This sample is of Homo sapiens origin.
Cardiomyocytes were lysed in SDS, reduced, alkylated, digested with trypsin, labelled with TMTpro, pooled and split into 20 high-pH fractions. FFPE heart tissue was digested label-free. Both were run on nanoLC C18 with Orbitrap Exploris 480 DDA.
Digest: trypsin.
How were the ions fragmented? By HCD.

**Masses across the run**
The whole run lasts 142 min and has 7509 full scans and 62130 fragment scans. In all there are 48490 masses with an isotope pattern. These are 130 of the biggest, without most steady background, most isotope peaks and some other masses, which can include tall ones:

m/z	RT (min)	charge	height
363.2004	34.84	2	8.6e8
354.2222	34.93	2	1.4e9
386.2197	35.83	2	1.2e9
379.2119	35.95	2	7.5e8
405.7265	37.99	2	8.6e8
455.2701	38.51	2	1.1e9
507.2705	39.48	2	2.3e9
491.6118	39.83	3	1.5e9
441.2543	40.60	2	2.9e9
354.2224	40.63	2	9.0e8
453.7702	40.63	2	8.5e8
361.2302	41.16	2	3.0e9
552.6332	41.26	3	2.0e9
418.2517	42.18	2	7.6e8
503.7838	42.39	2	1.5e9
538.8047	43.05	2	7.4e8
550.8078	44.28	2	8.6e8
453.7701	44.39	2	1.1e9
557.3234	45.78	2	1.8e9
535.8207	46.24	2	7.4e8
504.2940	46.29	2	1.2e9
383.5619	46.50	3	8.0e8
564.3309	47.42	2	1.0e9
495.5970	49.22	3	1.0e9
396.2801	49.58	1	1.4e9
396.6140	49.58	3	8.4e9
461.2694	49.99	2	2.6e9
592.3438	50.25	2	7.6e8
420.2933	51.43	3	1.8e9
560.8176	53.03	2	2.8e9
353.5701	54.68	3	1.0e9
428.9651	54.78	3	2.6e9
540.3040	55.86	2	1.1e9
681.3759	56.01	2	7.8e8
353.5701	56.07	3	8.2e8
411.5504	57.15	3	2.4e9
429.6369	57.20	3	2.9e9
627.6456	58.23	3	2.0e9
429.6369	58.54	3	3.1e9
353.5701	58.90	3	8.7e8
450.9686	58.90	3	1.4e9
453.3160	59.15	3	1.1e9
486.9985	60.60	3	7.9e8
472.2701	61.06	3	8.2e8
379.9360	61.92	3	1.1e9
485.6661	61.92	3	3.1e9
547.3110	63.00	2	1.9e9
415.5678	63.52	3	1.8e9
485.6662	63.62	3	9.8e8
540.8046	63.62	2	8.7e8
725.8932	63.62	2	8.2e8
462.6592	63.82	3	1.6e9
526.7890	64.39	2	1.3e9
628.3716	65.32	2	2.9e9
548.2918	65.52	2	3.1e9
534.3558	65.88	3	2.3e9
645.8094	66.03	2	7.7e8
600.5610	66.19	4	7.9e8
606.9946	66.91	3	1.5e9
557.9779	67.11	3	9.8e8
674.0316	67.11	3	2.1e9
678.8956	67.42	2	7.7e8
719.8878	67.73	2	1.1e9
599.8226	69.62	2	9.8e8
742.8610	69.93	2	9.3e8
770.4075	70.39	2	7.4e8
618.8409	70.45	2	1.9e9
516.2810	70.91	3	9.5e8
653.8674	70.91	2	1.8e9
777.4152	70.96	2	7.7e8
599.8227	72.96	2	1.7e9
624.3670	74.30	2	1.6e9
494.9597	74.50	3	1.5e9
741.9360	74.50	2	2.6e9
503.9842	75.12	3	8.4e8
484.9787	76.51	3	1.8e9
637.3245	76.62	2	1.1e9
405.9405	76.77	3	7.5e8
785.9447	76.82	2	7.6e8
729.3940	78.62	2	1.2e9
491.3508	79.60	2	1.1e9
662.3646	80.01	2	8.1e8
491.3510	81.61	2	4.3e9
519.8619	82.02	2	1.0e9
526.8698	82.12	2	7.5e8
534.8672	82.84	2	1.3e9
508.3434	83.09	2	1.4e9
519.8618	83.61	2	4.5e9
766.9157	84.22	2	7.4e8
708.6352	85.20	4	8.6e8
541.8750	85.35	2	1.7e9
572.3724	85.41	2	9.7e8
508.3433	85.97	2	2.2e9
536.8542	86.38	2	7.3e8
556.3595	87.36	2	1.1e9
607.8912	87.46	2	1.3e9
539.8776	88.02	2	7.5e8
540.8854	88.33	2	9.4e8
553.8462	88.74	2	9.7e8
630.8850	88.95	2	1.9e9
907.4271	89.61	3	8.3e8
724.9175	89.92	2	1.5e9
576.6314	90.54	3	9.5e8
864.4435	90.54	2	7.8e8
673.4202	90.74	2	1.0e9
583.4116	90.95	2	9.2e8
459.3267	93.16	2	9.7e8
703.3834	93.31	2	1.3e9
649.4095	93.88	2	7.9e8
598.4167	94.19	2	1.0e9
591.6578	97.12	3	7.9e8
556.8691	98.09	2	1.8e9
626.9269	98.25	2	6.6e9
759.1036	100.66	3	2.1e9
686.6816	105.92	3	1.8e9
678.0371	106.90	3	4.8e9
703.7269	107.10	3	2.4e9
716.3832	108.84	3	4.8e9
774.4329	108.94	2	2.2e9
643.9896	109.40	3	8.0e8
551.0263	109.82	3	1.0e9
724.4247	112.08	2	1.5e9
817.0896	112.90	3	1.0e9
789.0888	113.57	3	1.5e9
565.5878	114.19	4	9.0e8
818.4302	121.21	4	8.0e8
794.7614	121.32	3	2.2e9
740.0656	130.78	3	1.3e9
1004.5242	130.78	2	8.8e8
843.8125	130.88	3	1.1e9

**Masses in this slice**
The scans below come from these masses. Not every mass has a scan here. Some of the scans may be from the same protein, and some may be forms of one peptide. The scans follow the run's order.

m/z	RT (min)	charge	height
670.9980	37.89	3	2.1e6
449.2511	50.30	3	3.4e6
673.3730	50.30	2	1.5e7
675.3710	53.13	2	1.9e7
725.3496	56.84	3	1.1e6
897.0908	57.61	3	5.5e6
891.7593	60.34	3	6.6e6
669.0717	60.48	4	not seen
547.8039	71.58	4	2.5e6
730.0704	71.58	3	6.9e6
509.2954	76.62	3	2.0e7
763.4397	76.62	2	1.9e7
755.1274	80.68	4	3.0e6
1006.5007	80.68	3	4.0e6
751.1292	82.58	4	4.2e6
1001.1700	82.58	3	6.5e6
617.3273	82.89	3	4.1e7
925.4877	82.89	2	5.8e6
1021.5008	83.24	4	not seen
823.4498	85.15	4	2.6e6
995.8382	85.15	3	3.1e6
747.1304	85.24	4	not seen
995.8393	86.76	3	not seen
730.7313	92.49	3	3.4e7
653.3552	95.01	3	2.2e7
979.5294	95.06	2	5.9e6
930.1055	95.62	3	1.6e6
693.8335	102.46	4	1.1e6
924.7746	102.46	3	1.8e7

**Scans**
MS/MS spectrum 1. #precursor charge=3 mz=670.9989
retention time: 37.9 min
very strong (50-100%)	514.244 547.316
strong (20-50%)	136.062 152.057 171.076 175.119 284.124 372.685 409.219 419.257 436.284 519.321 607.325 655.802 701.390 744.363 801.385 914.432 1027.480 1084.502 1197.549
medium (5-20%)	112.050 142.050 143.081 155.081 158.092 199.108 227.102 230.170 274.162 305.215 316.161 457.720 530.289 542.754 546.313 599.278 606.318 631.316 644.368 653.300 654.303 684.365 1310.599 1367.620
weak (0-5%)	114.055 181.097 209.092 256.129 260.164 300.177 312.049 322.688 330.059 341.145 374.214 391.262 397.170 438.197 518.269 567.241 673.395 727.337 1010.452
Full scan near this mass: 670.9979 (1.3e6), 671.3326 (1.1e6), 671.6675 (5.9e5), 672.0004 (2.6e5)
First choice: (tmtpro)-NQPGP(ox)P(ox)GP(ox)P(ox)GP(ox)P(ox)GSAGAR (90%)
Peak identities: int(GP(ox)-28) (143.08), int(PG) (155.08), y1-17 (158.09), int(GP(ox)) (171.08), y1 (175.12), int(P(ox)P(ox)-28) (199.11), int(P(ox)P(ox)) (227.10), int(GP(ox)P(ox)) (284.12), cleaved tag (305.22), y7^2+ (316.16), int(GP(ox)P(ox)G) (341.15), y8^2+ (372.69), y4 (374.21), a1 (391.26), int(P(ox)P(ox)GP(ox)) (397.17), b1 (419.26), int(PGP(ox)P(ox)G) (438.20), y10^2+ (457.72), y11^2+ (514.24), y6 (518.27), a2 (519.32), b2-17 (530.29), y12^2+ (542.75), b2 (547.32), int(P(ox)P(ox)GP(ox)P(ox)G) (567.24), y13^2+ (599.28), y7 (631.32), b3 (644.37), y14^2+ (655.80), a4 (673.40), b4-17 (684.37), b4 (701.39), y8-17 (727.34), y8 (744.36), y9 (801.39), y10 (914.43), y11-17 (1010.45), y11 (1027.48), y12 (1084.50), y13 (1197.55), y14 (1310.60), y15 (1367.62)

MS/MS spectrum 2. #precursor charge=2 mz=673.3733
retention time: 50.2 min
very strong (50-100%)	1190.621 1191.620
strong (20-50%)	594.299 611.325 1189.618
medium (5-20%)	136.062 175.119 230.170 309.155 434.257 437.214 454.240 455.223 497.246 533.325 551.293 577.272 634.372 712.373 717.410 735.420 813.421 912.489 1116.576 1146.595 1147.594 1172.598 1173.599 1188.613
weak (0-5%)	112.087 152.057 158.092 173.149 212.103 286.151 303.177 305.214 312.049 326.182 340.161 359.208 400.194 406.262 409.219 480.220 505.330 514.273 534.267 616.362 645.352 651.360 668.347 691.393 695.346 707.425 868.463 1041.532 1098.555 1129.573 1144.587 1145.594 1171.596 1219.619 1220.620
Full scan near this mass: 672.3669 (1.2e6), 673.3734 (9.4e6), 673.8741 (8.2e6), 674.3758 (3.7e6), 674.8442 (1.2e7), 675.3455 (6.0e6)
First choice: (tmtpro)-EVTTPPNQR (99%)
Peak identities: R-17 immonium (112.09), y1-17 (158.09), y1 (175.12), y2-17 (286.15), y2 (303.18), cleaved tag (305.21), int(PPN) (309.16), int(PNQ) (340.16), y3-17 (400.19), a1 (406.26), b1 (434.26), int(PPNQ) (437.21), y4-17 (497.25), a2 (505.33), y4 (514.27), b2 (533.33), y5-17 (594.30), y5 (611.33), b3-18 (616.36), b3 (634.37), y6-17 (695.35), a4 (707.43), y6 (712.37), b4-18 (717.41), b4 (735.42), y7 (813.42), y8 (912.49)

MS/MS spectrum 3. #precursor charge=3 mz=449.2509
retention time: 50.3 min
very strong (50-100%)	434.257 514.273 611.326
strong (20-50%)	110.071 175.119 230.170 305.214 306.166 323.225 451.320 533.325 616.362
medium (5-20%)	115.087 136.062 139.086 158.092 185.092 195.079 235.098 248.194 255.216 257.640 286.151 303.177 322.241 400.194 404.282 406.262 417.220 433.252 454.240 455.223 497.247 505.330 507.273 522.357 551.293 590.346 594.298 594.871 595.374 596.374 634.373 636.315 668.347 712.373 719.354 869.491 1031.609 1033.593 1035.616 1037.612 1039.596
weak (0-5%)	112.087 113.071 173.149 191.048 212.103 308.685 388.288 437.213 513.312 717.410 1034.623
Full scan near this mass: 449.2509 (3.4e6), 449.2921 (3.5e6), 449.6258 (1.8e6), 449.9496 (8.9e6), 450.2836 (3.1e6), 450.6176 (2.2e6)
Same neutral mass as scan 2, at another charge and at about the same time. The peaks in common include scan 2's b1, b2, b3, y1, y2, y4, y5 and y6.
First choice: (tmtpro)-EVTTPPNQR (99%)
Peak identities: R-17 immonium (112.09), y1-17 (158.09), y1 (175.12), int(PN) (212.10), y4^2+ (257.64), y2-17 (286.15), y2 (303.18), cleaved tag (305.21), y5^2+ (306.17), y3-17 (400.19), a1 (406.26), y3 (417.22), b1 (434.26), int(PPNQ) (437.21), y4-17 (497.25), a2 (505.33), y4 (514.27), b2 (533.33), y5-17 (594.30), y5 (611.33), b3-18 (616.36), b3 (634.37), y6 (712.37), b4-18 (717.41)

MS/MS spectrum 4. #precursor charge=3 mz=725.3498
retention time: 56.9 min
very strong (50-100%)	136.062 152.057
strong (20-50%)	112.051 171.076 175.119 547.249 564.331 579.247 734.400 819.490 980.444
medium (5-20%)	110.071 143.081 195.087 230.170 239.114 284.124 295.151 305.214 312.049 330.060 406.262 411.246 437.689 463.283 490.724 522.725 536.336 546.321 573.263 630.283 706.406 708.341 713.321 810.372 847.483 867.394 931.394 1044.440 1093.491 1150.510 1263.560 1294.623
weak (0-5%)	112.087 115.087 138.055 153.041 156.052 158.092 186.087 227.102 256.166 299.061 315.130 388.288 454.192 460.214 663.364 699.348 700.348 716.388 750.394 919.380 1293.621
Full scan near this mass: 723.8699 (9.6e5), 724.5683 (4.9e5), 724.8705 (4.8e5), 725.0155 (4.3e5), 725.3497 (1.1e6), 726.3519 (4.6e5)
First choice: (tmtpro)-TGTP(ox)GLP(ox)GP(ox)P(ox)GPM(ox)GP(ox)P(ox)GDR (60%); (tmtpro)-TGTP(ox)GLP(ox)GP(ox)P(ox)GP(ox)MGP(ox)P(ox)GDR (10%)
Peak identities for the first candidate: R-17 immonium (112.09), y1-17 (158.09), y1 (175.12), int(P(ox)GP(ox)) (284.12), cleaved tag (305.21), b1 (406.26), y8^2+ (437.69), int(P(ox)GP(ox)P(ox)G) (454.19), y4 (460.21), b2 (463.28), y10-64^2+ (490.72), y10^2+ (522.73), a3 (536.34), b3-18 (546.32), y11-64^2+ (547.25), b3 (564.33), y5 (573.26), y11^2+ (579.25), y6 (630.28), a5 (706.41), y7-64 (713.32), b5-18 (716.39), b5 (734.40), y8-64 (810.37), a6 (819.49), b6 (847.48), y9-64 (867.39), y9 (931.39), y10-64 (980.44), y10 (1044.44), y11-64 (1093.49), y12-64 (1150.51), y13-64 (1263.56)

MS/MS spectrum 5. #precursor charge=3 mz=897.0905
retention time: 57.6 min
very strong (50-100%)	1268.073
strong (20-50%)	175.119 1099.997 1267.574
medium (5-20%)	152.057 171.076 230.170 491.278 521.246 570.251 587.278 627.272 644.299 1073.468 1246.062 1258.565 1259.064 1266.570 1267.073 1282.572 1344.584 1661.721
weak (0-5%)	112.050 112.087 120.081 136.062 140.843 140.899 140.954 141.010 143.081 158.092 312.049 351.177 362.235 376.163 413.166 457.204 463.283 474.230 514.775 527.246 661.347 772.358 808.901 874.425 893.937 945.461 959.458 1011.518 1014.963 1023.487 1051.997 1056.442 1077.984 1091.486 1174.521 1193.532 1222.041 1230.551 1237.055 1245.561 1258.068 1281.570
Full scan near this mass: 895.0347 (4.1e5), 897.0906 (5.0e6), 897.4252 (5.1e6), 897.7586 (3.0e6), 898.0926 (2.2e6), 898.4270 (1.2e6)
First choice: (tmtpro)-GEP(ox)GPGGRP(ox)GFP(ox)GTP(ox)GMQGP(ox)P(ox)GER (70%)
Peak identities: R-17 immonium (112.09), F immonium (120.08), y1-17 (158.09), y1 (175.12), b1 (362.24), int(P(ox)P(ox)GE) (413.17), y4-17 (457.20), a2 (463.28), y4 (474.23), b2 (491.28), b8^2+ (514.78), y5-17 (570.25), y5 (587.28), y6-17 (627.27), y6 (644.30), b4 (661.35), y7 (772.36), b14^2+ (808.90), b16^2+ (893.94), b17^2+ (959.46), b8-17 (1011.52), y20^2+ (1014.96), b18^2+ (1023.49), b19^2+ (1052.00), y10-17 (1056.44), y10 (1073.47), y22-17^2+ (1091.49), y22^2+ (1100.00), y11 (1174.52), b23^2+ (1258.07), b23^2+ iso1 (1258.57), b23^2+ iso2 (1259.06), y13 (1344.58), y16 (1661.72)

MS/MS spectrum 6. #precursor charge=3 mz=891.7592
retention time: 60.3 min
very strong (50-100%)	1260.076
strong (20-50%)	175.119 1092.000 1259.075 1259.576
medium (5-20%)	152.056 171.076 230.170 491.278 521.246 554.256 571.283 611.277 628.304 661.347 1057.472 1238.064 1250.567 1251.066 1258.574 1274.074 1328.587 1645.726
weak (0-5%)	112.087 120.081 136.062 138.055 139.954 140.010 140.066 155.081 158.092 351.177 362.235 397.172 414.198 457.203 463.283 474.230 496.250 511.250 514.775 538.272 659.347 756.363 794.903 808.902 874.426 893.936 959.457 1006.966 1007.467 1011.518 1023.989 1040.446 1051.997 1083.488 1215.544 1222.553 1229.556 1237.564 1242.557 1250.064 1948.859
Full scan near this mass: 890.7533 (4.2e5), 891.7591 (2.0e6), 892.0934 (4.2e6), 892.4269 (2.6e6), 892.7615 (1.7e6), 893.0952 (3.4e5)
First choice: (tmtpro)-GEP(ox)GPGGRP(ox)GFP(ox)GTP(ox)GMQGPP(ox)GER (70%)
Peak identities: R-17 immonium (112.09), F immonium (120.08), y1-17 (158.09), y1 (175.12), b1 (362.24), int(EP(ox)GP) (397.17), y4-17 (457.20), a2 (463.28), y4 (474.23), b2 (491.28), b8^2+ (514.78), int(P(ox)GPGGR) (538.27), y5-17 (554.26), y5 (571.28), y6-17 (611.28), y6 (628.30), b4 (661.35), y7 (756.36), b14^2+ (808.90), b16^2+ (893.94), b17^2+ (959.46), y20^2+ (1006.97), y20^2+ iso1 (1007.47), b8-17 (1011.52), y10-17 (1040.45), b19^2+ (1052.00), y10 (1057.47), y22-17^2+ (1083.49), y22^2+ (1092.00), y12 (1215.54), y13 (1328.59), y16 (1645.73)

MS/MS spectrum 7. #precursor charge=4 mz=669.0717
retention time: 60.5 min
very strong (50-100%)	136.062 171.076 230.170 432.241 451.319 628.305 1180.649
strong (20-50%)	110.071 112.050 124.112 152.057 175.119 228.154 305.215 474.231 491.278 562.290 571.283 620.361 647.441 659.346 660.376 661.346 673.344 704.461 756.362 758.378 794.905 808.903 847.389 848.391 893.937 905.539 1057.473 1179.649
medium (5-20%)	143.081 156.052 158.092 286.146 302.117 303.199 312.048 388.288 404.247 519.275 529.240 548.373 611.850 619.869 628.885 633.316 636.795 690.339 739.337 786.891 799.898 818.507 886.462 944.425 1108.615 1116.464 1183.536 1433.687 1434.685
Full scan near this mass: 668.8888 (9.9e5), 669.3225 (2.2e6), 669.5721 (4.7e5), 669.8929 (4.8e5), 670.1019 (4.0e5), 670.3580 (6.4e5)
First choice: (tmtpro)-GEP(ox)GP(ox)GGRPGFP(ox)GTP(ox)GMQGPP(ox)GER (35%); (tmtpro)-GEP(ox)GPGGRP(ox)GFP(ox)GTP(ox)GMQGPP(ox)GER (35%)
Peak identities for the first candidate: y1-17 (158.09), y1 (175.12), y5^2+ (286.15), int(P(ox)GM) (302.12), cleaved tag (305.22), y4 (474.23), b2 (491.28), y10^2+ (529.24), b9-18^2+ (562.29), y5 (571.28), y6 (628.31), b4 (661.35), b11^2+ (673.34), y7-17 (739.34), y7 (756.36), b13^2+ (758.38), b14-18^2+ (799.90), b14^2+ (808.90), b16^2+ (893.94), y9 (944.43), y10 (1057.47)

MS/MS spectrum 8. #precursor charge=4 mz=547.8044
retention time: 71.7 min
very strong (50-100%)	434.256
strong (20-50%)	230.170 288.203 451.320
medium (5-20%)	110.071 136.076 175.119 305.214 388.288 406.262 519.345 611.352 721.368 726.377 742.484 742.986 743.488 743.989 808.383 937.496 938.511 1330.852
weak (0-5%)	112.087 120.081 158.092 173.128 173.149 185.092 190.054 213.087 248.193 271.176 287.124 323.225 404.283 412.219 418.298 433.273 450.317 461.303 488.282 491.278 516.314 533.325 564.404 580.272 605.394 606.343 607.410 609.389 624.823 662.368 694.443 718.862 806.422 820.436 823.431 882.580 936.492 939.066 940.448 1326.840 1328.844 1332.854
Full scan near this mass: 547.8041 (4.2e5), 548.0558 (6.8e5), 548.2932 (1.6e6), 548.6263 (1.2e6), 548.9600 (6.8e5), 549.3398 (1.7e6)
First choice: (tmtpro)-EVEVDRSETSTSLK(tmtpro) (99%)
Peak identities: R-17 immonium (112.09), cleaved tag (305.21), a1 (406.26), b1 (434.26), y1 (451.32), b2 (533.33), y2 (564.40), b8^2+ (624.82), b3 (662.37), b10^2+ (718.86)
Further peaks fit a co-eluting peptide: (tmtpro)-VSDDVPDC(cam)K(tmtpro), 3+, precursor 548.29. Ions: b3 (606.34), y2 (611.35), b4 (721.37), y3 (726.38), b5 (820.44), y4 (823.43)

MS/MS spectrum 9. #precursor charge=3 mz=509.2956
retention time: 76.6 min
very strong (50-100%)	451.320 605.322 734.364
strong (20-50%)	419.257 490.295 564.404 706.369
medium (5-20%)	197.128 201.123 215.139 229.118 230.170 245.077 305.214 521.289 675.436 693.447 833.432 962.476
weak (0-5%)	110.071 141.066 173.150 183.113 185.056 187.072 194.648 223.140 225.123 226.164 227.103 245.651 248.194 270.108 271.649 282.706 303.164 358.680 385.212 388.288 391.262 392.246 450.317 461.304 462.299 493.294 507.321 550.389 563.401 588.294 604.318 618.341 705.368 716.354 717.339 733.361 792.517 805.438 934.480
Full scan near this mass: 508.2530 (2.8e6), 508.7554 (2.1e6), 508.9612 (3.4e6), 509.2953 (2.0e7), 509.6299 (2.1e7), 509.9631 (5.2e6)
First choice: (tmtpro)-NADEVELK(tmtpro) (99%)
Peak identities: int(AD) (187.07), int(EV-28) (201.12), y1^2+ (226.16), int(EV) (229.12), int(DE) (245.08), y2^2+ (282.71), cleaved tag (305.21), a1 (391.26), b1 (419.26), y1 (451.32), a2 (462.30), b2 (490.30), y2 (564.40), b3-17 (588.29), b3 (605.32), y3-18 (675.44), y3 (693.45), a4 (706.37), b4-18 (716.35), b4-17 (717.34), b4 (734.36), y4 (792.52), a5 (805.44), b5 (833.43), a6 (934.48), b6 (962.48)

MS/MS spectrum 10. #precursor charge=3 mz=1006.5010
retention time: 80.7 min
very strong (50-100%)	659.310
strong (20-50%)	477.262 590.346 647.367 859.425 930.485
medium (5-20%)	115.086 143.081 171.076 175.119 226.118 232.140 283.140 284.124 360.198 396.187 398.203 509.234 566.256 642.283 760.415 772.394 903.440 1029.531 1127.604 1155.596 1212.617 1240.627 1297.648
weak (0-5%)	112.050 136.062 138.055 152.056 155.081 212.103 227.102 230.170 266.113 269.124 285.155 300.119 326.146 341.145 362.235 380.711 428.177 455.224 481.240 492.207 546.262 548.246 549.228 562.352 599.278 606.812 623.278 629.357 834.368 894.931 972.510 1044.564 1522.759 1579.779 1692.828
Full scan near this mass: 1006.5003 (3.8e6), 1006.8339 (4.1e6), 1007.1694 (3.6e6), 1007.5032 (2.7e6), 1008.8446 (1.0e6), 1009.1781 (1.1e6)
First choice: (tmtpro)-GDIGP(ox)P(ox)GPQGP(ox)P(ox)GPQGPNGLSIP(ox)GEQGR (75%)
Peak identities: int(GP(ox)-28) (143.08), int(GP) (155.08), int(GP(ox)) (171.08), y1 (175.12), int(PN) (212.10), int(PQ) (226.12), int(P(ox)P(ox)) (227.10), y2 (232.14), int(GPN) (269.12), int(GPQ) (283.14), int(GP(ox)P(ox)) (284.12), int(NGL) (285.16), int(P(ox)GE) (300.12), int(GPNG) (326.15), int(GP(ox)P(ox)G) (341.15), y3 (360.20), b1 (362.24), int(P(ox)GPQ) (396.19), int(P(ox)GEQ) (428.18), b2 (477.26), int(P(ox)P(ox)GPQ) (509.23), y5 (546.26), a3 (562.35), int(P(ox)P(ox)GPQG) (566.26), b3 (590.35), b4-18 (629.36), y6-17 (642.28), b4 (647.37), y6 (659.31), b5 (760.42), y7 (772.39), y8 (859.43), y18-17^2+ (894.93), y18^2+ (903.44), b7 (930.49), y9 (972.51), y10 (1029.53), a9 (1127.60), b9 (1155.60), b10 (1212.62), y12 (1240.63), y13 (1297.65), y15 (1522.76), y16 (1579.78), y17 (1692.83)

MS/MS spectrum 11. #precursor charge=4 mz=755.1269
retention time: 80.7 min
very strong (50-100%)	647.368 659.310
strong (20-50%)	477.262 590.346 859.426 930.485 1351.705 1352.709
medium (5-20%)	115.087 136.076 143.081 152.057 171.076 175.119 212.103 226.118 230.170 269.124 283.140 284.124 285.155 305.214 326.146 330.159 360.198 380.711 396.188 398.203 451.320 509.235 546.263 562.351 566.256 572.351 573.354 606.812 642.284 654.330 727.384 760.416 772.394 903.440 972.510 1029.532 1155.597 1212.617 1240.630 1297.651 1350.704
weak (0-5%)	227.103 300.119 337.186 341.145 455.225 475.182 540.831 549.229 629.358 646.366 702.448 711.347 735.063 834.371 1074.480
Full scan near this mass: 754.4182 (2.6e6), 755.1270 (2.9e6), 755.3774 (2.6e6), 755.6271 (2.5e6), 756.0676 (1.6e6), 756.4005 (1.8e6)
First choice: (tmtpro)-GDIGP(ox)P(ox)GPQGP(ox)P(ox)GPQGPNGLSIP(ox)GEQGR (35%); (tmtpro)-GDIGP(ox)P(ox)GPQGPP(ox)GP(ox)QGPNGLSIP(ox)GEQGR (35%)
Peak identities for the first candidate: int(GP(ox)-28) (143.08), int(GP(ox)) (171.08), y1 (175.12), int(PN) (212.10), int(PQ) (226.12), int(P(ox)P(ox)) (227.10), int(GPN) (269.12), int(GPQ) (283.14), int(GP(ox)P(ox)) (284.12), int(NGL) (285.16), int(P(ox)GE) (300.12), cleaved tag (305.21), int(GPNG) (326.15), y6^2+ (330.16), int(GP(ox)P(ox)G) (341.15), y3 (360.20), int(P(ox)GPQ) (396.19), b2 (477.26), int(P(ox)P(ox)GPQ) (509.24), y5 (546.26), a3 (562.35), int(P(ox)P(ox)GPQG) (566.26), b3 (590.35), b4-18 (629.36), y6-17 (642.28), b4 (647.37), y6 (659.31), b5 (760.42), y7 (772.39), y8 (859.43), y18^2+ (903.44), b7 (930.49), y9 (972.51), y10 (1029.53), b9 (1155.60), b10 (1212.62), y12 (1240.63), y13 (1297.65)

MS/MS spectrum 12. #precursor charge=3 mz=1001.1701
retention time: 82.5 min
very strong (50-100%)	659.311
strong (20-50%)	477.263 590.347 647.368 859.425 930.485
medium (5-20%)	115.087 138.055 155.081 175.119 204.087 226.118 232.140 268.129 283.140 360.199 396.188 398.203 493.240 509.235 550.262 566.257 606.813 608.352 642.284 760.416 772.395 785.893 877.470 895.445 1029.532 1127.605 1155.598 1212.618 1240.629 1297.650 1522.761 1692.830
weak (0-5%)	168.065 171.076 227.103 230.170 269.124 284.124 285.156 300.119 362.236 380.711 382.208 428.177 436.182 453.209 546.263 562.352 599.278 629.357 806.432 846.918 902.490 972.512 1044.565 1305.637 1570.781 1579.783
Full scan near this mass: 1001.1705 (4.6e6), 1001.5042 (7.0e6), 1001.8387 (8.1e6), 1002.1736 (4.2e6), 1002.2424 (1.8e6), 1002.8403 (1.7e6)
First choice: (tmtpro)-GDIGP(ox)P(ox)GPQGPP(ox)GPQGPNGLSIP(ox)GEQGR (75%)
Peak identities: int(GP) (155.08), int(GP(ox)) (171.08), y1 (175.12), int(PQ) (226.12), int(P(ox)P(ox)) (227.10), y2 (232.14), int(P(ox)GP) (268.13), int(GPN) (269.12), int(GPQ) (283.14), int(GP(ox)P(ox)) (284.12), int(NGL) (285.16), int(P(ox)GE) (300.12), y3 (360.20), b1 (362.24), int(PNGL) (382.21), int(P(ox)GPQ) (396.19), int(P(ox)GEQ) (428.18), int(P(ox)GPQG) (453.21), b2 (477.26), int(PQGPP(ox)) (493.24), int(P(ox)P(ox)GPQ) (509.24), y5 (546.26), int(P(ox)GPQGP) (550.26), a3 (562.35), int(P(ox)P(ox)GPQG) (566.26), b3 (590.35), b4-18 (629.36), y6-17 (642.28), b4 (647.37), y6 (659.31), b5 (760.42), y7 (772.40), y17^2+ (846.92), y8 (859.43), y18^2+ (895.45), a7 (902.49), b7 (930.49), y9 (972.51), y10 (1029.53), a9 (1127.61), b9 (1155.60), b10 (1212.62), y12 (1240.63), y13 (1297.65), y15 (1522.76), y16 (1579.78), y17 (1692.83)

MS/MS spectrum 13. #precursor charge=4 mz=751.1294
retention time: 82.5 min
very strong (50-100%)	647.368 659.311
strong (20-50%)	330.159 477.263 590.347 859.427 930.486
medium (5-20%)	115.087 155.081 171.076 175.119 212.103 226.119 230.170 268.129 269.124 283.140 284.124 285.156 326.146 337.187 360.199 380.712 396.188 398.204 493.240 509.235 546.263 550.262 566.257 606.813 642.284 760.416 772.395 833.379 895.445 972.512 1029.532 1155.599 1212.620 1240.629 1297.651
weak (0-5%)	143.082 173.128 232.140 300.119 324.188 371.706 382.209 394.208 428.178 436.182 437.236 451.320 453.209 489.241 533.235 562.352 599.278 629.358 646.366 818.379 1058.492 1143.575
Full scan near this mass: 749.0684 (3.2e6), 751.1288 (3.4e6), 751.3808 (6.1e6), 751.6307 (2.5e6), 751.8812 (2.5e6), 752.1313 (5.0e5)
First choice: (tmtpro)-GDIGP(ox)P(ox)GPQGPP(ox)GPQGPNGLSIP(ox)GEQGR (65%)
Peak identities: int(GP(ox)-28) (143.08), int(GP) (155.08), int(GP(ox)) (171.08), y1 (175.12), int(PN) (212.10), int(PQ) (226.12), y2 (232.14), int(P(ox)GP) (268.13), int(GPN) (269.12), int(GPQ) (283.14), int(GP(ox)P(ox)) (284.12), int(NGL) (285.16), int(P(ox)GE) (300.12), int(GPNG) (326.15), y6^2+ (330.16), y3 (360.20), int(PNGL) (382.21), int(P(ox)GPQ) (396.19), int(P(ox)GEQ) (428.18), int(P(ox)GPQG) (453.21), b2 (477.26), y4 (489.24), int(PQGPP(ox)) (493.24), int(P(ox)P(ox)GPQ) (509.24), y5 (546.26), int(P(ox)GPQGP) (550.26), a3 (562.35), int(P(ox)P(ox)GPQG) (566.26), b3 (590.35), b4-18 (629.36), y6-17 (642.28), b4 (647.37), y6 (659.31), b5 (760.42), y7 (772.40), y8 (859.43), y18^2+ (895.45), b7 (930.49), y9 (972.51), y10 (1029.53), y11 (1143.58), b9 (1155.60), b10 (1212.62), y12 (1240.63), y13 (1297.65)

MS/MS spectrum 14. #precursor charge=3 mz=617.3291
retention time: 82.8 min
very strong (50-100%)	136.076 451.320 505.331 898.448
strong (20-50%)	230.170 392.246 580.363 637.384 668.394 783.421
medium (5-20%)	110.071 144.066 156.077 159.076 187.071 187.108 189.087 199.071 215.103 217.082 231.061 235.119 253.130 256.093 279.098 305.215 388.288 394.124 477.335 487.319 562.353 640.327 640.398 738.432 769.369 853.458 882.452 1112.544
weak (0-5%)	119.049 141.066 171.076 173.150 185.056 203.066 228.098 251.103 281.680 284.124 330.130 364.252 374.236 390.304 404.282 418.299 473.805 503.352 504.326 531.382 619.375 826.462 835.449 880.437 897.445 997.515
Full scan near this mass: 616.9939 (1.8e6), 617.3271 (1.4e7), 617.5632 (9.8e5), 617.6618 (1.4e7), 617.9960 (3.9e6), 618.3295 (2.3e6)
First choice: (tmtpro)-SLYDDVDTGEK(tmtpro) (99%)
Peak identities: Y immonium (136.08), int(TG-18) (141.07), int(TG) (159.08), int(GE) (187.07), int(DV-28) (187.11), int(DT-28) (189.09), int(DT-18) (199.07), int(DD-28) (203.07), int(DV) (215.10), int(DT) (217.08), int(DD) (231.06), int(YD-28) (251.10), int(YD) (279.10), y2-18^2+ (281.68), cleaved tag (305.22), int(DDV) (330.13), a1 (364.25), b1 (392.25), int(YDD) (394.12), y1 (451.32), a2 (477.34), b2-18 (487.32), b2 (505.33), y2-18 (562.35), y2 (580.36), y3-18 (619.38), y3 (637.38), a3 (640.40), b3 (668.39), y4 (738.43), b4 (783.42), y5-18 (835.45), y5 (853.46), b5-18 (880.44), b5 (898.45), b6 (997.52), b7 (1112.54)

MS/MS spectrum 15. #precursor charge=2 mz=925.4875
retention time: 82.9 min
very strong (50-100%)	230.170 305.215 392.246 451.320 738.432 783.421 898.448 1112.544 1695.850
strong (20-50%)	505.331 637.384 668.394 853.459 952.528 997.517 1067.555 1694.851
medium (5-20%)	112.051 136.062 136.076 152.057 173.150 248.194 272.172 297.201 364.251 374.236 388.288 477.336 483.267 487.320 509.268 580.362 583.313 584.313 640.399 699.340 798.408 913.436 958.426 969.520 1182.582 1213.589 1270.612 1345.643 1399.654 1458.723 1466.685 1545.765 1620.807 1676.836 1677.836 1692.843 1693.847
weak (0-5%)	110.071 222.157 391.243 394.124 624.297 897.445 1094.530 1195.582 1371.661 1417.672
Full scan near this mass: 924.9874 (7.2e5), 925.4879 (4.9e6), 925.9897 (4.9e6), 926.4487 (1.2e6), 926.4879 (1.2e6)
Same neutral mass as scan 14, in a different charge state and at about the same time. The peaks in common include that scan's b5, b6, b7, y1, y2, y3, y4 and y5.
First choice: (tmtpro)-SLYDDVDTGEK(tmtpro) (99%)
Peak identities: Y immonium (136.08), cleaved tag (305.22), a1 (364.25), b1 (392.25), int(YDD) (394.12), y1 (451.32), a2 (477.34), b2-18 (487.32), b2 (505.33), y2 (580.36), y3 (637.38), a3 (640.40), b3 (668.39), y4 (738.43), b4 (783.42), y5 (853.46), b5 (898.45), y6 (952.53), a6 (969.52), b6 (997.52), y7 (1067.56), b7-18 (1094.53), b7 (1112.54), y8 (1182.58), b8-18 (1195.58), b8 (1213.59), b9 (1270.61), y9 (1345.64), a10 (1371.66), b10 (1399.65), y10 (1458.72)

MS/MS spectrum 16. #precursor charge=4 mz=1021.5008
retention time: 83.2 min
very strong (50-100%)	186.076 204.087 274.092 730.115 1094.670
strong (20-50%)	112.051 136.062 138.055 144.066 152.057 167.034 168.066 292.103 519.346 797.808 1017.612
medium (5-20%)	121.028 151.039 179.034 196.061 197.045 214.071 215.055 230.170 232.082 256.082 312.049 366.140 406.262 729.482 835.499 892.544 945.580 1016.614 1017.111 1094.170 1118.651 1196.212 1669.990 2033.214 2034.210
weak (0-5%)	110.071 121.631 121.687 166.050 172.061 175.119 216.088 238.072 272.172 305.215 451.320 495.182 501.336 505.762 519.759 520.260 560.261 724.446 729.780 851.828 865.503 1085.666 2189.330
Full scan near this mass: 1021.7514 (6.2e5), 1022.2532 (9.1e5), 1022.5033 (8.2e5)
First choice: (tmtpro)-TLPILTTQAPK(tmtpro)SGPR and O-linked sugar of composition HexNAc2Hex2NeuAc4 (+1894.646 Da), position not fixed by the fragments (90%)
Peak identities: oxonium HexNAc fragment (138.06), oxonium HexNAc fragment (144.07), oxonium HexNAc-2H2O (168.07), y1 (175.12), oxonium HexNAc-H2O (186.08), oxonium HexNAc (204.09), y2 (272.17), oxonium NeuAc-H2O (274.09), oxonium NeuAc (292.10), cleaved tag (305.22), oxonium HexHexNAc (366.14), b1 (406.26), b2-18 (501.34), b2 (519.35), b4 (729.48), Y0^3+ (730.12), Y1^3+ (797.81), y13^2+ (835.50), y6 (945.58), y7 (1016.61), Y0^2+ (1094.67), Y1^2+ (1196.21), y13 (1669.99)

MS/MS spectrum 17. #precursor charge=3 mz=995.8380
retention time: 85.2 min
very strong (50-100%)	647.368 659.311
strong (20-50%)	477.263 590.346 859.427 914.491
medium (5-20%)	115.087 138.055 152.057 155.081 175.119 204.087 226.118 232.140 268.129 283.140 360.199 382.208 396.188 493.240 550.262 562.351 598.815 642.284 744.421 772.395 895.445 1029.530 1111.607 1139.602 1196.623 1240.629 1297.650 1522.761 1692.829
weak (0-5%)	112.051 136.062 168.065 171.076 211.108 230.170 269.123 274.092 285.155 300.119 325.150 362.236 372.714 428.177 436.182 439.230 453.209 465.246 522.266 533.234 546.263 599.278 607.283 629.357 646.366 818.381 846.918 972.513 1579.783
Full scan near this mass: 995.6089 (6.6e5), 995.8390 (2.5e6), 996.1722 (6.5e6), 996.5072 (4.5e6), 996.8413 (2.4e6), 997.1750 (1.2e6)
First choice: (tmtpro)-GDIGPP(ox)GPQGPP(ox)GPQGPNGLSIP(ox)GEQGR (75%)
Peak identities: int(GP) (155.08), int(P(ox)G) (171.08), y1 (175.12), int(PP(ox)) (211.11), int(PQ) (226.12), y2 (232.14), int(GPP(ox)) (268.13), int(GPN) (269.12), int(GPQ) (283.14), int(NGL) (285.16), int(P(ox)GE) (300.12), int(GPP(ox)G) (325.15), y3 (360.20), b1 (362.24), int(PNGL) (382.21), int(P(ox)GPQ) (396.19), int(P(ox)GEQ) (428.18), int(P(ox)GPQG) (453.21), b2 (477.26), int(PP(ox)GPQ) (493.24), y5 (546.26), int(PP(ox)GPQG) (550.26), a3 (562.35), b3 (590.35), b4-18 (629.36), y6-17 (642.28), b4 (647.37), y6 (659.31), b5 (744.42), y7 (772.40), y17^2+ (846.92), y8 (859.43), y18^2+ (895.45), b7 (914.49), y9 (972.51), y10 (1029.53), a9 (1111.61), b9 (1139.60), b10 (1196.62), y12 (1240.63), y13 (1297.65), y15 (1522.76), y16 (1579.78), y17 (1692.83)

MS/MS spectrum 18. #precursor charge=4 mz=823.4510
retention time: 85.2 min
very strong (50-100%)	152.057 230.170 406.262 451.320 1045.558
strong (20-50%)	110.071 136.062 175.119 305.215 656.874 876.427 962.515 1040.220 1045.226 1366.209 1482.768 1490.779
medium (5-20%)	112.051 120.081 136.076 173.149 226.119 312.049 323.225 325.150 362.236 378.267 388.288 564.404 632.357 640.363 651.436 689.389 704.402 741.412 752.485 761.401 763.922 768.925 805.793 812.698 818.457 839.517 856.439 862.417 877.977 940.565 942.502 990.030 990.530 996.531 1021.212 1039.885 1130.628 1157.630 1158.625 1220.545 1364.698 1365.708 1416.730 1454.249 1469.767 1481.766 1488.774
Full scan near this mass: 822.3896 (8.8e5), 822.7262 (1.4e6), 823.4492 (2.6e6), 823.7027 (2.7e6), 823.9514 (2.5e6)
First choice: (tmtpro)-TPEEDVK(tmtpro)EVEVDRSETSTSLK(tmtpro) (99%)
Peak identities: cleaved tag (305.22), a1 (378.27), b1 (406.26), y1 (451.32), y2 (564.40), b3 (632.36), y3 (651.44), y9^2+ (656.87), b7^2+ (704.40), y4 (752.49), b4 (761.40), y11^2+ (763.92), b8^2+ (768.93), y16^3+ (805.79), b9^2+ (818.46), y5 (839.52), b5 (876.43), y13^2+ (877.98), y6 (940.57), y14^2+ (942.50), y20^3+ (962.52), b12^2+ (990.03), b12^2+ iso1 (990.53)

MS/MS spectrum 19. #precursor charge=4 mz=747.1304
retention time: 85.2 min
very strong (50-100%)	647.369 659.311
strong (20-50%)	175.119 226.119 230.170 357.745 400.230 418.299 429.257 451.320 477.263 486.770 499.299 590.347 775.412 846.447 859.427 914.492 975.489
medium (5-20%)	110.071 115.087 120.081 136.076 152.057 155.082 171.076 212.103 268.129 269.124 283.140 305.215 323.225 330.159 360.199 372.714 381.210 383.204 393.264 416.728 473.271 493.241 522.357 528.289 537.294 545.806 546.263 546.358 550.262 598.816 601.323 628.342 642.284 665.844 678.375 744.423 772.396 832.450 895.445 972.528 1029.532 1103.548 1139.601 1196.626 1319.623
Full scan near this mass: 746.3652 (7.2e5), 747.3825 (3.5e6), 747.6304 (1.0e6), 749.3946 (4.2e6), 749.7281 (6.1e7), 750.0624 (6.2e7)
First choice: (tmtpro)-GDIGPP(ox)GPQGPP(ox)GPQGPNGLSIP(ox)GEQGR (60%)
Peak identities: y1 (175.12), int(GPP(ox)) (268.13), int(GPN) (269.12), int(GPQ) (283.14), cleaved tag (305.22), y6^2+ (330.16), y3 (360.20), b2 (477.26), int(PP(ox)GPQ) (493.24), y5 (546.26), int(PP(ox)GPQG) (550.26), b3 (590.35), y6-17 (642.28), b4 (647.37), y6 (659.31), b5 (744.42), y7 (772.40), y8 (859.43), y18^2+ (895.45), b7 (914.49), y10 (1029.53), b9 (1139.60), b10 (1196.63)

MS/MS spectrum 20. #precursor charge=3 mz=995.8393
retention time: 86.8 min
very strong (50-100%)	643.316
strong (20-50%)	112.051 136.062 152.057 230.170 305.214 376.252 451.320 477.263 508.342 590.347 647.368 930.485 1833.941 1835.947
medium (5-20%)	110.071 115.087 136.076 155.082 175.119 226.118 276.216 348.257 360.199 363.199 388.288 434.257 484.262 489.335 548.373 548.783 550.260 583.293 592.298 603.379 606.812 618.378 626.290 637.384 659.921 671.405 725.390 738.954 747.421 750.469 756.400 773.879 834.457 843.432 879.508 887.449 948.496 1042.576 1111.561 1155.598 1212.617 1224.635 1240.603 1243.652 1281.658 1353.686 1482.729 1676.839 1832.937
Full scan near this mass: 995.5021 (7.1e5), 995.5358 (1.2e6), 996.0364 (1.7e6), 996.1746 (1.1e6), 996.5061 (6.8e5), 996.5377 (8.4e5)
First choice: (tmtpro)-GDIGP(ox)P(ox)GPQGPP(ox)GPQGPNGLSIPGEQGR (65%)
Peak identities: y1 (175.12), cleaved tag (305.21), y3 (360.20), b2 (477.26), int(P(ox)GPQGP) (550.26), b3 (590.35), y6-17 (626.29), y6 (643.32), b4 (647.37), y7 (756.40), y16-17^2+ (773.88), y8 (843.43), y18^2+ (887.45), b7 (930.49), b9 (1155.60), b10 (1212.62), y12 (1224.64), y13 (1281.66), y17 (1676.84)

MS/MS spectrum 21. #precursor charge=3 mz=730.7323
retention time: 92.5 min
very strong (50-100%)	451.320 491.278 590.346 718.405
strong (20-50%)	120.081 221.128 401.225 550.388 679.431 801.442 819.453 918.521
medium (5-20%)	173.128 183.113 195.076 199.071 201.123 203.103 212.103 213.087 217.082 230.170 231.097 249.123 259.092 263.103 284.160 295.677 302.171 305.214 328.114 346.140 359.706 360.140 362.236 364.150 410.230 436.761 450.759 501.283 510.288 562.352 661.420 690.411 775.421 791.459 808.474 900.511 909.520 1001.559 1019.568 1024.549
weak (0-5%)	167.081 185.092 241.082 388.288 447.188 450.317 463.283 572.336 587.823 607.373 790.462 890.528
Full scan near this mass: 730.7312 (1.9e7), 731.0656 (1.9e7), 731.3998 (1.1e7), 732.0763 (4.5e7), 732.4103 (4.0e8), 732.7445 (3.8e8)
First choice: (tmtpro)-GEVQTVTFDTEEVK(tmtpro) (99%)
Peak identities: F immonium (120.08), int(TV-28) (173.13), int(TV-18) (183.11), int(DT-18) (199.07), int(TV) (201.12), int(TE-28) (203.10), int(TE-18) (213.09), int(DT) (217.08), int(TF-28) (221.13), int(TE) (231.10), int(EE-18) (241.08), int(TF) (249.12), int(EE) (259.09), int(FD) (263.10), int(TVT-18) (284.16), int(TVT) (302.17), cleaved tag (305.21), int(TFD-18) (346.14), int(TEE) (360.14), b1 (362.24), int(TFD) (364.15), y1 (451.32), a2 (463.28), b2 (491.28), y2 (550.39), a3 (562.35), b3-18 (572.34), b3 (590.35), y3-18 (661.42), y3 (679.43), a4 (690.41), b4 (718.41), y4-18 (790.46), a5 (791.46), b5-18 (801.44), y4 (808.47), b5 (819.45), a6 (890.53), b6-18 (900.51), y5 (909.52), b6 (918.52), b7-18 (1001.56), b7 (1019.57), y6 (1024.55)

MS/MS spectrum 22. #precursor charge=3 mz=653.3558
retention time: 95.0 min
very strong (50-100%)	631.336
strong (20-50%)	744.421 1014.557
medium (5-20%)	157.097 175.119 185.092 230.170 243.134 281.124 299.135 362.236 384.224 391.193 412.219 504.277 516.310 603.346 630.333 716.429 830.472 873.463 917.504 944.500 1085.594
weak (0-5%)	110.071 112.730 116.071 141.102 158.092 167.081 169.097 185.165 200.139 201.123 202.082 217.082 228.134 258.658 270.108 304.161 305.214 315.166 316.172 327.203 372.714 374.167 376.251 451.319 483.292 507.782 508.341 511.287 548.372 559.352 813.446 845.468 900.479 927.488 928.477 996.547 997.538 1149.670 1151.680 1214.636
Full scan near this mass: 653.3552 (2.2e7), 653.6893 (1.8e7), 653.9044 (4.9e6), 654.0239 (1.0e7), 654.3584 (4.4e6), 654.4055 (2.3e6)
First choice: (tmtpro)-GPGDLEAPSNLVISER (99%)
Peak identities: int(AP-28) (141.10), int(PS-28) (157.10), y1-17 (158.09), int(PS-18) (167.08), int(AP) (169.10), y1 (175.12), int(PS) (185.09), int(NL-28) (200.14), int(IS) (201.12), int(SN) (202.08), int(SE) (217.08), int(NL) (228.13), int(LE) (243.13), int(PGD) (270.11), int(PSN-18) (281.12), int(PSN) (299.14), y2 (304.16), cleaved tag (305.21), int(SNL) (315.17), int(NLV) (327.20), b1 (362.24), y3-17 (374.17), y3 (391.19), int(PSNL) (412.22), y4 (504.28), y9^2+ (507.78), int(PSNLV) (511.29), b3 (516.31), y5 (603.35), b4 (631.34), y6 (716.43), b5 (744.42), y7-17 (813.45), y7 (830.47), a6 (845.47), b6 (873.46), y8-17 (900.48), y8 (917.50), b7 (944.50), y9-18 (996.55), y9-17 (997.54), y9 (1014.56), y10 (1085.59), y11 (1214.64)

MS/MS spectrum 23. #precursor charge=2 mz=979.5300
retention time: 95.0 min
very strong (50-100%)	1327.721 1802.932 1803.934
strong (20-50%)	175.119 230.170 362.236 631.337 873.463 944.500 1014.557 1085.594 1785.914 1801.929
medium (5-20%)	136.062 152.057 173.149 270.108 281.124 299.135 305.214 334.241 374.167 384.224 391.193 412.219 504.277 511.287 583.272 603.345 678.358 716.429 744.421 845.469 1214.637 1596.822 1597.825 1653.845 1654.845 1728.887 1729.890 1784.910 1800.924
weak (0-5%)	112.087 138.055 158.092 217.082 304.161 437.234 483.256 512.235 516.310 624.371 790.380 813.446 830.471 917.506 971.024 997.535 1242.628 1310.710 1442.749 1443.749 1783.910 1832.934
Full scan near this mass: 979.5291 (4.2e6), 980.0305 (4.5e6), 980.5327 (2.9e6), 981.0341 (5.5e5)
Same neutral mass as scan 22, in a different charge state and at about the same time. Recurring here: that scan's y4, y5, y6, y7, y8, y9, y10 and y11.
First choice: (tmtpro)-GPGDLEAPSNLVISER (99%)
Peak identities: R-17 immonium (112.09), y1-17 (158.09), y1 (175.12), int(SE) (217.08), int(PGD) (270.11), int(PSN-18) (281.12), int(PSN) (299.14), y2 (304.16), cleaved tag (305.21), a1 (334.24), b1 (362.24), y3-17 (374.17), y3 (391.19), int(PSNL) (412.22), y4 (504.28), int(PSNLV) (511.29), int(PGDLE) (512.24), b3 (516.31), int(PGDLEA) (583.27), y5 (603.35), int(PSNLVI) (624.37), b4 (631.34), y6 (716.43), b5 (744.42), y7-17 (813.45), y7 (830.47), a6 (845.47), b6 (873.46), y8 (917.51), b7 (944.50), prec-17^2+ (971.02), y9-17 (997.54), y9 (1014.56), y10 (1085.59), y11 (1214.64), b10 (1242.63), y12 (1327.72), y13 (1442.75), y13 iso1 (1443.75), y15 (1596.82), y15 iso1 (1597.83)

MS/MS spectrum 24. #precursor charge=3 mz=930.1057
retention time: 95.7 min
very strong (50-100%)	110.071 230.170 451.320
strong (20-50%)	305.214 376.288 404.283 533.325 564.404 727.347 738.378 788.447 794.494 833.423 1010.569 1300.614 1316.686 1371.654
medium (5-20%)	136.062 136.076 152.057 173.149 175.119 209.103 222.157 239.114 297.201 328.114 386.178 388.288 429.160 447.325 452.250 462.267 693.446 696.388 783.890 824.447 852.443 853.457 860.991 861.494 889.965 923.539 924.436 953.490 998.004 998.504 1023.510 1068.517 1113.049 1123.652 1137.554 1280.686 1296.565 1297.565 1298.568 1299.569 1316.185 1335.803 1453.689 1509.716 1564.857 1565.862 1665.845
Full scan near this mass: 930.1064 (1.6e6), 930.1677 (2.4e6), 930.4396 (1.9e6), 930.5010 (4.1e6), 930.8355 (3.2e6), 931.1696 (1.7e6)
First choice: (tmtpro)-M(ox)IATDPDDTHAYNVADFESLSR (90%)
Peak identities: H immonium (110.07), Y immonium (136.08), y1 (175.12), cleaved tag (305.21), int(DPD) (328.11), int(TDPD) (429.16), b1 (452.25), y4 (462.27), y6 (738.38), b5-64 (788.45), a5 (824.45), b5 (852.44), y8 (924.44), y9 (1023.51), y10 (1137.55), y11 (1300.61), y12 (1371.65)

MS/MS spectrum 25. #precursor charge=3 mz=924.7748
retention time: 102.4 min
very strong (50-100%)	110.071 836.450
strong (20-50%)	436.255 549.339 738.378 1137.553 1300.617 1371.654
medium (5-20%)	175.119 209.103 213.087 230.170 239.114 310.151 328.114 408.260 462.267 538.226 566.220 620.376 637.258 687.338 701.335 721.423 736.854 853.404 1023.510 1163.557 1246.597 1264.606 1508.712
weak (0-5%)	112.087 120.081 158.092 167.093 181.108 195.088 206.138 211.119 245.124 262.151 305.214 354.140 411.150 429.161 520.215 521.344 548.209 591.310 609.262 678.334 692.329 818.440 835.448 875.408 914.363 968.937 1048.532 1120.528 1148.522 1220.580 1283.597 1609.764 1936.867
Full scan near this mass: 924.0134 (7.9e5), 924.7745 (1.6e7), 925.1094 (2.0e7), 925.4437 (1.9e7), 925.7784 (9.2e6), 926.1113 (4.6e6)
Relative to scan 24, this peptide measures about 15.99 Da lighter. Shared peaks include scan 24's y1, y4, y6, y9, y10, y11 and y12. Shifted by that mass: that scan's b1 to 436.26, b5 to 836.45.
First choice: (tmtpro)-MIATDPDDTHAYNVADFESLSR (99%)
Peak identities: H immonium (110.07), R-17 immonium (112.09), F immonium (120.08), y1-17 (158.09), y1 (175.12), int(HA-28) (181.11), int(HA) (209.10), int(TH-28) (211.12), int(DP) (213.09), int(TH) (239.11), y2-17 (245.12), y2 (262.15), cleaved tag (305.21), int(THA) (310.15), int(DPD) (328.11), int(DTH) (354.14), a1 (408.26), int(TDPD) (429.16), b1 (436.26), y4 (462.27), a2 (521.34), b2 (549.34), int(PDDTH) (566.22), y5 (591.31), b3 (620.38), int(PDDTHA) (637.26), b10-18^2+ (692.33), b10^2+ (701.34), b4 (721.42), b11^2+ (736.85), y6 (738.38), b5-18 (818.44), b5 (836.45), y7 (853.40), b13^2+ (875.41), y17^2+ (968.94), y9 (1023.51), b7 (1048.53), y10-17 (1120.53), y10 (1137.55), b8 (1163.56), b9-18 (1246.60), b9 (1264.61), y11-17 (1283.60), y11 (1300.62), y12 (1371.65), y13 (1508.71), y14 (1609.76), y17 (1936.87)

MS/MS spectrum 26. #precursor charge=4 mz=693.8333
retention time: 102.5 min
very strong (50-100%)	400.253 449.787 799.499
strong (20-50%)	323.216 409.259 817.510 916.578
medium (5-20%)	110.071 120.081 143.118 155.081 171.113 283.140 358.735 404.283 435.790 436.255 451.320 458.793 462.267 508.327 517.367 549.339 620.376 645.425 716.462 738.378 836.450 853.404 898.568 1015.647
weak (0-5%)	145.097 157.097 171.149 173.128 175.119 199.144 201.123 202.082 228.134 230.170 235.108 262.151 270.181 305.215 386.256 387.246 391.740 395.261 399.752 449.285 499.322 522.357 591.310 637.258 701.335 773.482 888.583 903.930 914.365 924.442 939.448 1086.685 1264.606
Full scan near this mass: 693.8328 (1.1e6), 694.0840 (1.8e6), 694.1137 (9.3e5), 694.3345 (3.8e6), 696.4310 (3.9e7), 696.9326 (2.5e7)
The same neutral mass as scan 25, at another charge and at about the same time. Recurring here: scan 25's b9, b10^2+, y1, y2, y4, y5, y6 and y7.
First choice: (tmtpro)-MIATDPDDTHAYNVADFESLSR (90%)
Peak identities: H immonium (110.07), F immonium (120.08), y1 (175.12), y2 (262.15), cleaved tag (305.22), b1 (436.26), y4 (462.27), b2 (549.34), y5 (591.31), b3 (620.38), b10^2+ (701.34), y6 (738.38), b5 (836.45), y7 (853.40), y8 (924.44), b9 (1264.61)

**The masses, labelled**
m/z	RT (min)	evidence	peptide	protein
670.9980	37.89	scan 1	(tmtpro)-NQPGP(ox)P(ox)GP(ox)P(ox)GP(ox)P(ox)GSAGAR	COL12A1
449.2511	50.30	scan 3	(tmtpro)-EVTTPPNQR	COL12A1
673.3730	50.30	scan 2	(tmtpro)-EVTTPPNQR	COL12A1
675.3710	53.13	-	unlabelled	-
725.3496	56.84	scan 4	(tmtpro)-TGTP(ox)GLP(ox)GP(ox)P(ox)GPM(ox)GP(ox)P(ox)GDR (uncertain)	COL12A1, if the peptide is right
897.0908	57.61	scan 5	(tmtpro)-GEP(ox)GPGGRP(ox)GFP(ox)GTP(ox)GMQGP(ox)P(ox)GER (uncertain)	COL12A1, if the peptide is right
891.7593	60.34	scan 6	(tmtpro)-GEP(ox)GPGGRP(ox)GFP(ox)GTP(ox)GMQGPP(ox)GER (uncertain)	COL12A1, if the peptide is right
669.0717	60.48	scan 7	(tmtpro)-GEP(ox)GP(ox)GGRPGFP(ox)GTP(ox)GMQGPP(ox)GER (only a guess)	COL12A1, if the peptide is right
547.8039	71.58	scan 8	(tmtpro)-EVEVDRSETSTSLK(tmtpro)	COL12A1
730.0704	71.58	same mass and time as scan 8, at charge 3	(tmtpro)-EVEVDRSETSTSLK(tmtpro)	COL12A1
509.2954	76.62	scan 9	(tmtpro)-NADEVELK(tmtpro)	COL12A1
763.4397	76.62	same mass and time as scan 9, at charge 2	(tmtpro)-NADEVELK(tmtpro)	COL12A1
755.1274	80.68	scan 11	(tmtpro)-GDIGP(ox)P(ox)GPQGP(ox)P(ox)GPQGPNGLSIP(ox)GEQGR (only a guess)	COL12A1, if the peptide is right
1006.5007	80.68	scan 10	(tmtpro)-GDIGP(ox)P(ox)GPQGP(ox)P(ox)GPQGPNGLSIP(ox)GEQGR (uncertain)	COL12A1, if the peptide is right
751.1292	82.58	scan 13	(tmtpro)-GDIGP(ox)P(ox)GPQGPP(ox)GPQGPNGLSIP(ox)GEQGR (uncertain)	COL12A1, if the peptide is right
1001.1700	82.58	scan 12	(tmtpro)-GDIGP(ox)P(ox)GPQGPP(ox)GPQGPNGLSIP(ox)GEQGR (uncertain)	COL12A1, if the peptide is right
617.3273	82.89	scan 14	(tmtpro)-SLYDDVDTGEK(tmtpro)	COL12A1
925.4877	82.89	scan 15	(tmtpro)-SLYDDVDTGEK(tmtpro)	COL12A1
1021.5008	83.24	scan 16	(tmtpro)-TLPILTTQAPK(tmtpro)SGPR + O-linked sugar of composition HexNAc2Hex2NeuAc4 (+1894.646 Da) (site open)	COL12A1
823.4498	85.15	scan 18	(tmtpro)-TPEEDVK(tmtpro)EVEVDRSETSTSLK(tmtpro)	COL12A1
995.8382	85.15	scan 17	(tmtpro)-GDIGPP(ox)GPQGPP(ox)GPQGPNGLSIP(ox)GEQGR (uncertain)	COL12A1, if the peptide is right
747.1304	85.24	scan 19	(tmtpro)-GDIGPP(ox)GPQGPP(ox)GPQGPNGLSIP(ox)GEQGR (uncertain)	COL12A1, if the peptide is right
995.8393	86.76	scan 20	(tmtpro)-GDIGP(ox)P(ox)GPQGPP(ox)GPQGPNGLSIPGEQGR (uncertain)	COL12A1, if the peptide is right
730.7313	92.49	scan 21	(tmtpro)-GEVQTVTFDTEEVK(tmtpro)	COL12A1
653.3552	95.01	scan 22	(tmtpro)-GPGDLEAPSNLVISER	COL12A1
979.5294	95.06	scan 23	(tmtpro)-GPGDLEAPSNLVISER	COL12A1
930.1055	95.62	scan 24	(tmtpro)-M(ox)IATDPDDTHAYNVADFESLSR	COL12A1
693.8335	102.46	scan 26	(tmtpro)-MIATDPDDTHAYNVADFESLSR	COL12A1
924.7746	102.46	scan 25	(tmtpro)-MIATDPDDTHAYNVADFESLSR	COL12A1

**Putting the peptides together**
- Scans 1, 2, 3, 8, 9, 14, 15, 16, 18, 21, 22, 23, 24, 25 and 26: 10 peptides of Collagen alpha-1(XII) chain (COL12A1, Q99715). These scans cover residues 767-775, 941-951, 1337-1366, 1381-1396, 1602-1622, 1743-1757, 2628-2641 and 2939-2956 of its 3063 residues. Scans 4, 5, 6, 7, 10, 11, 12, 13, 17, 19 and 20 may belong here too.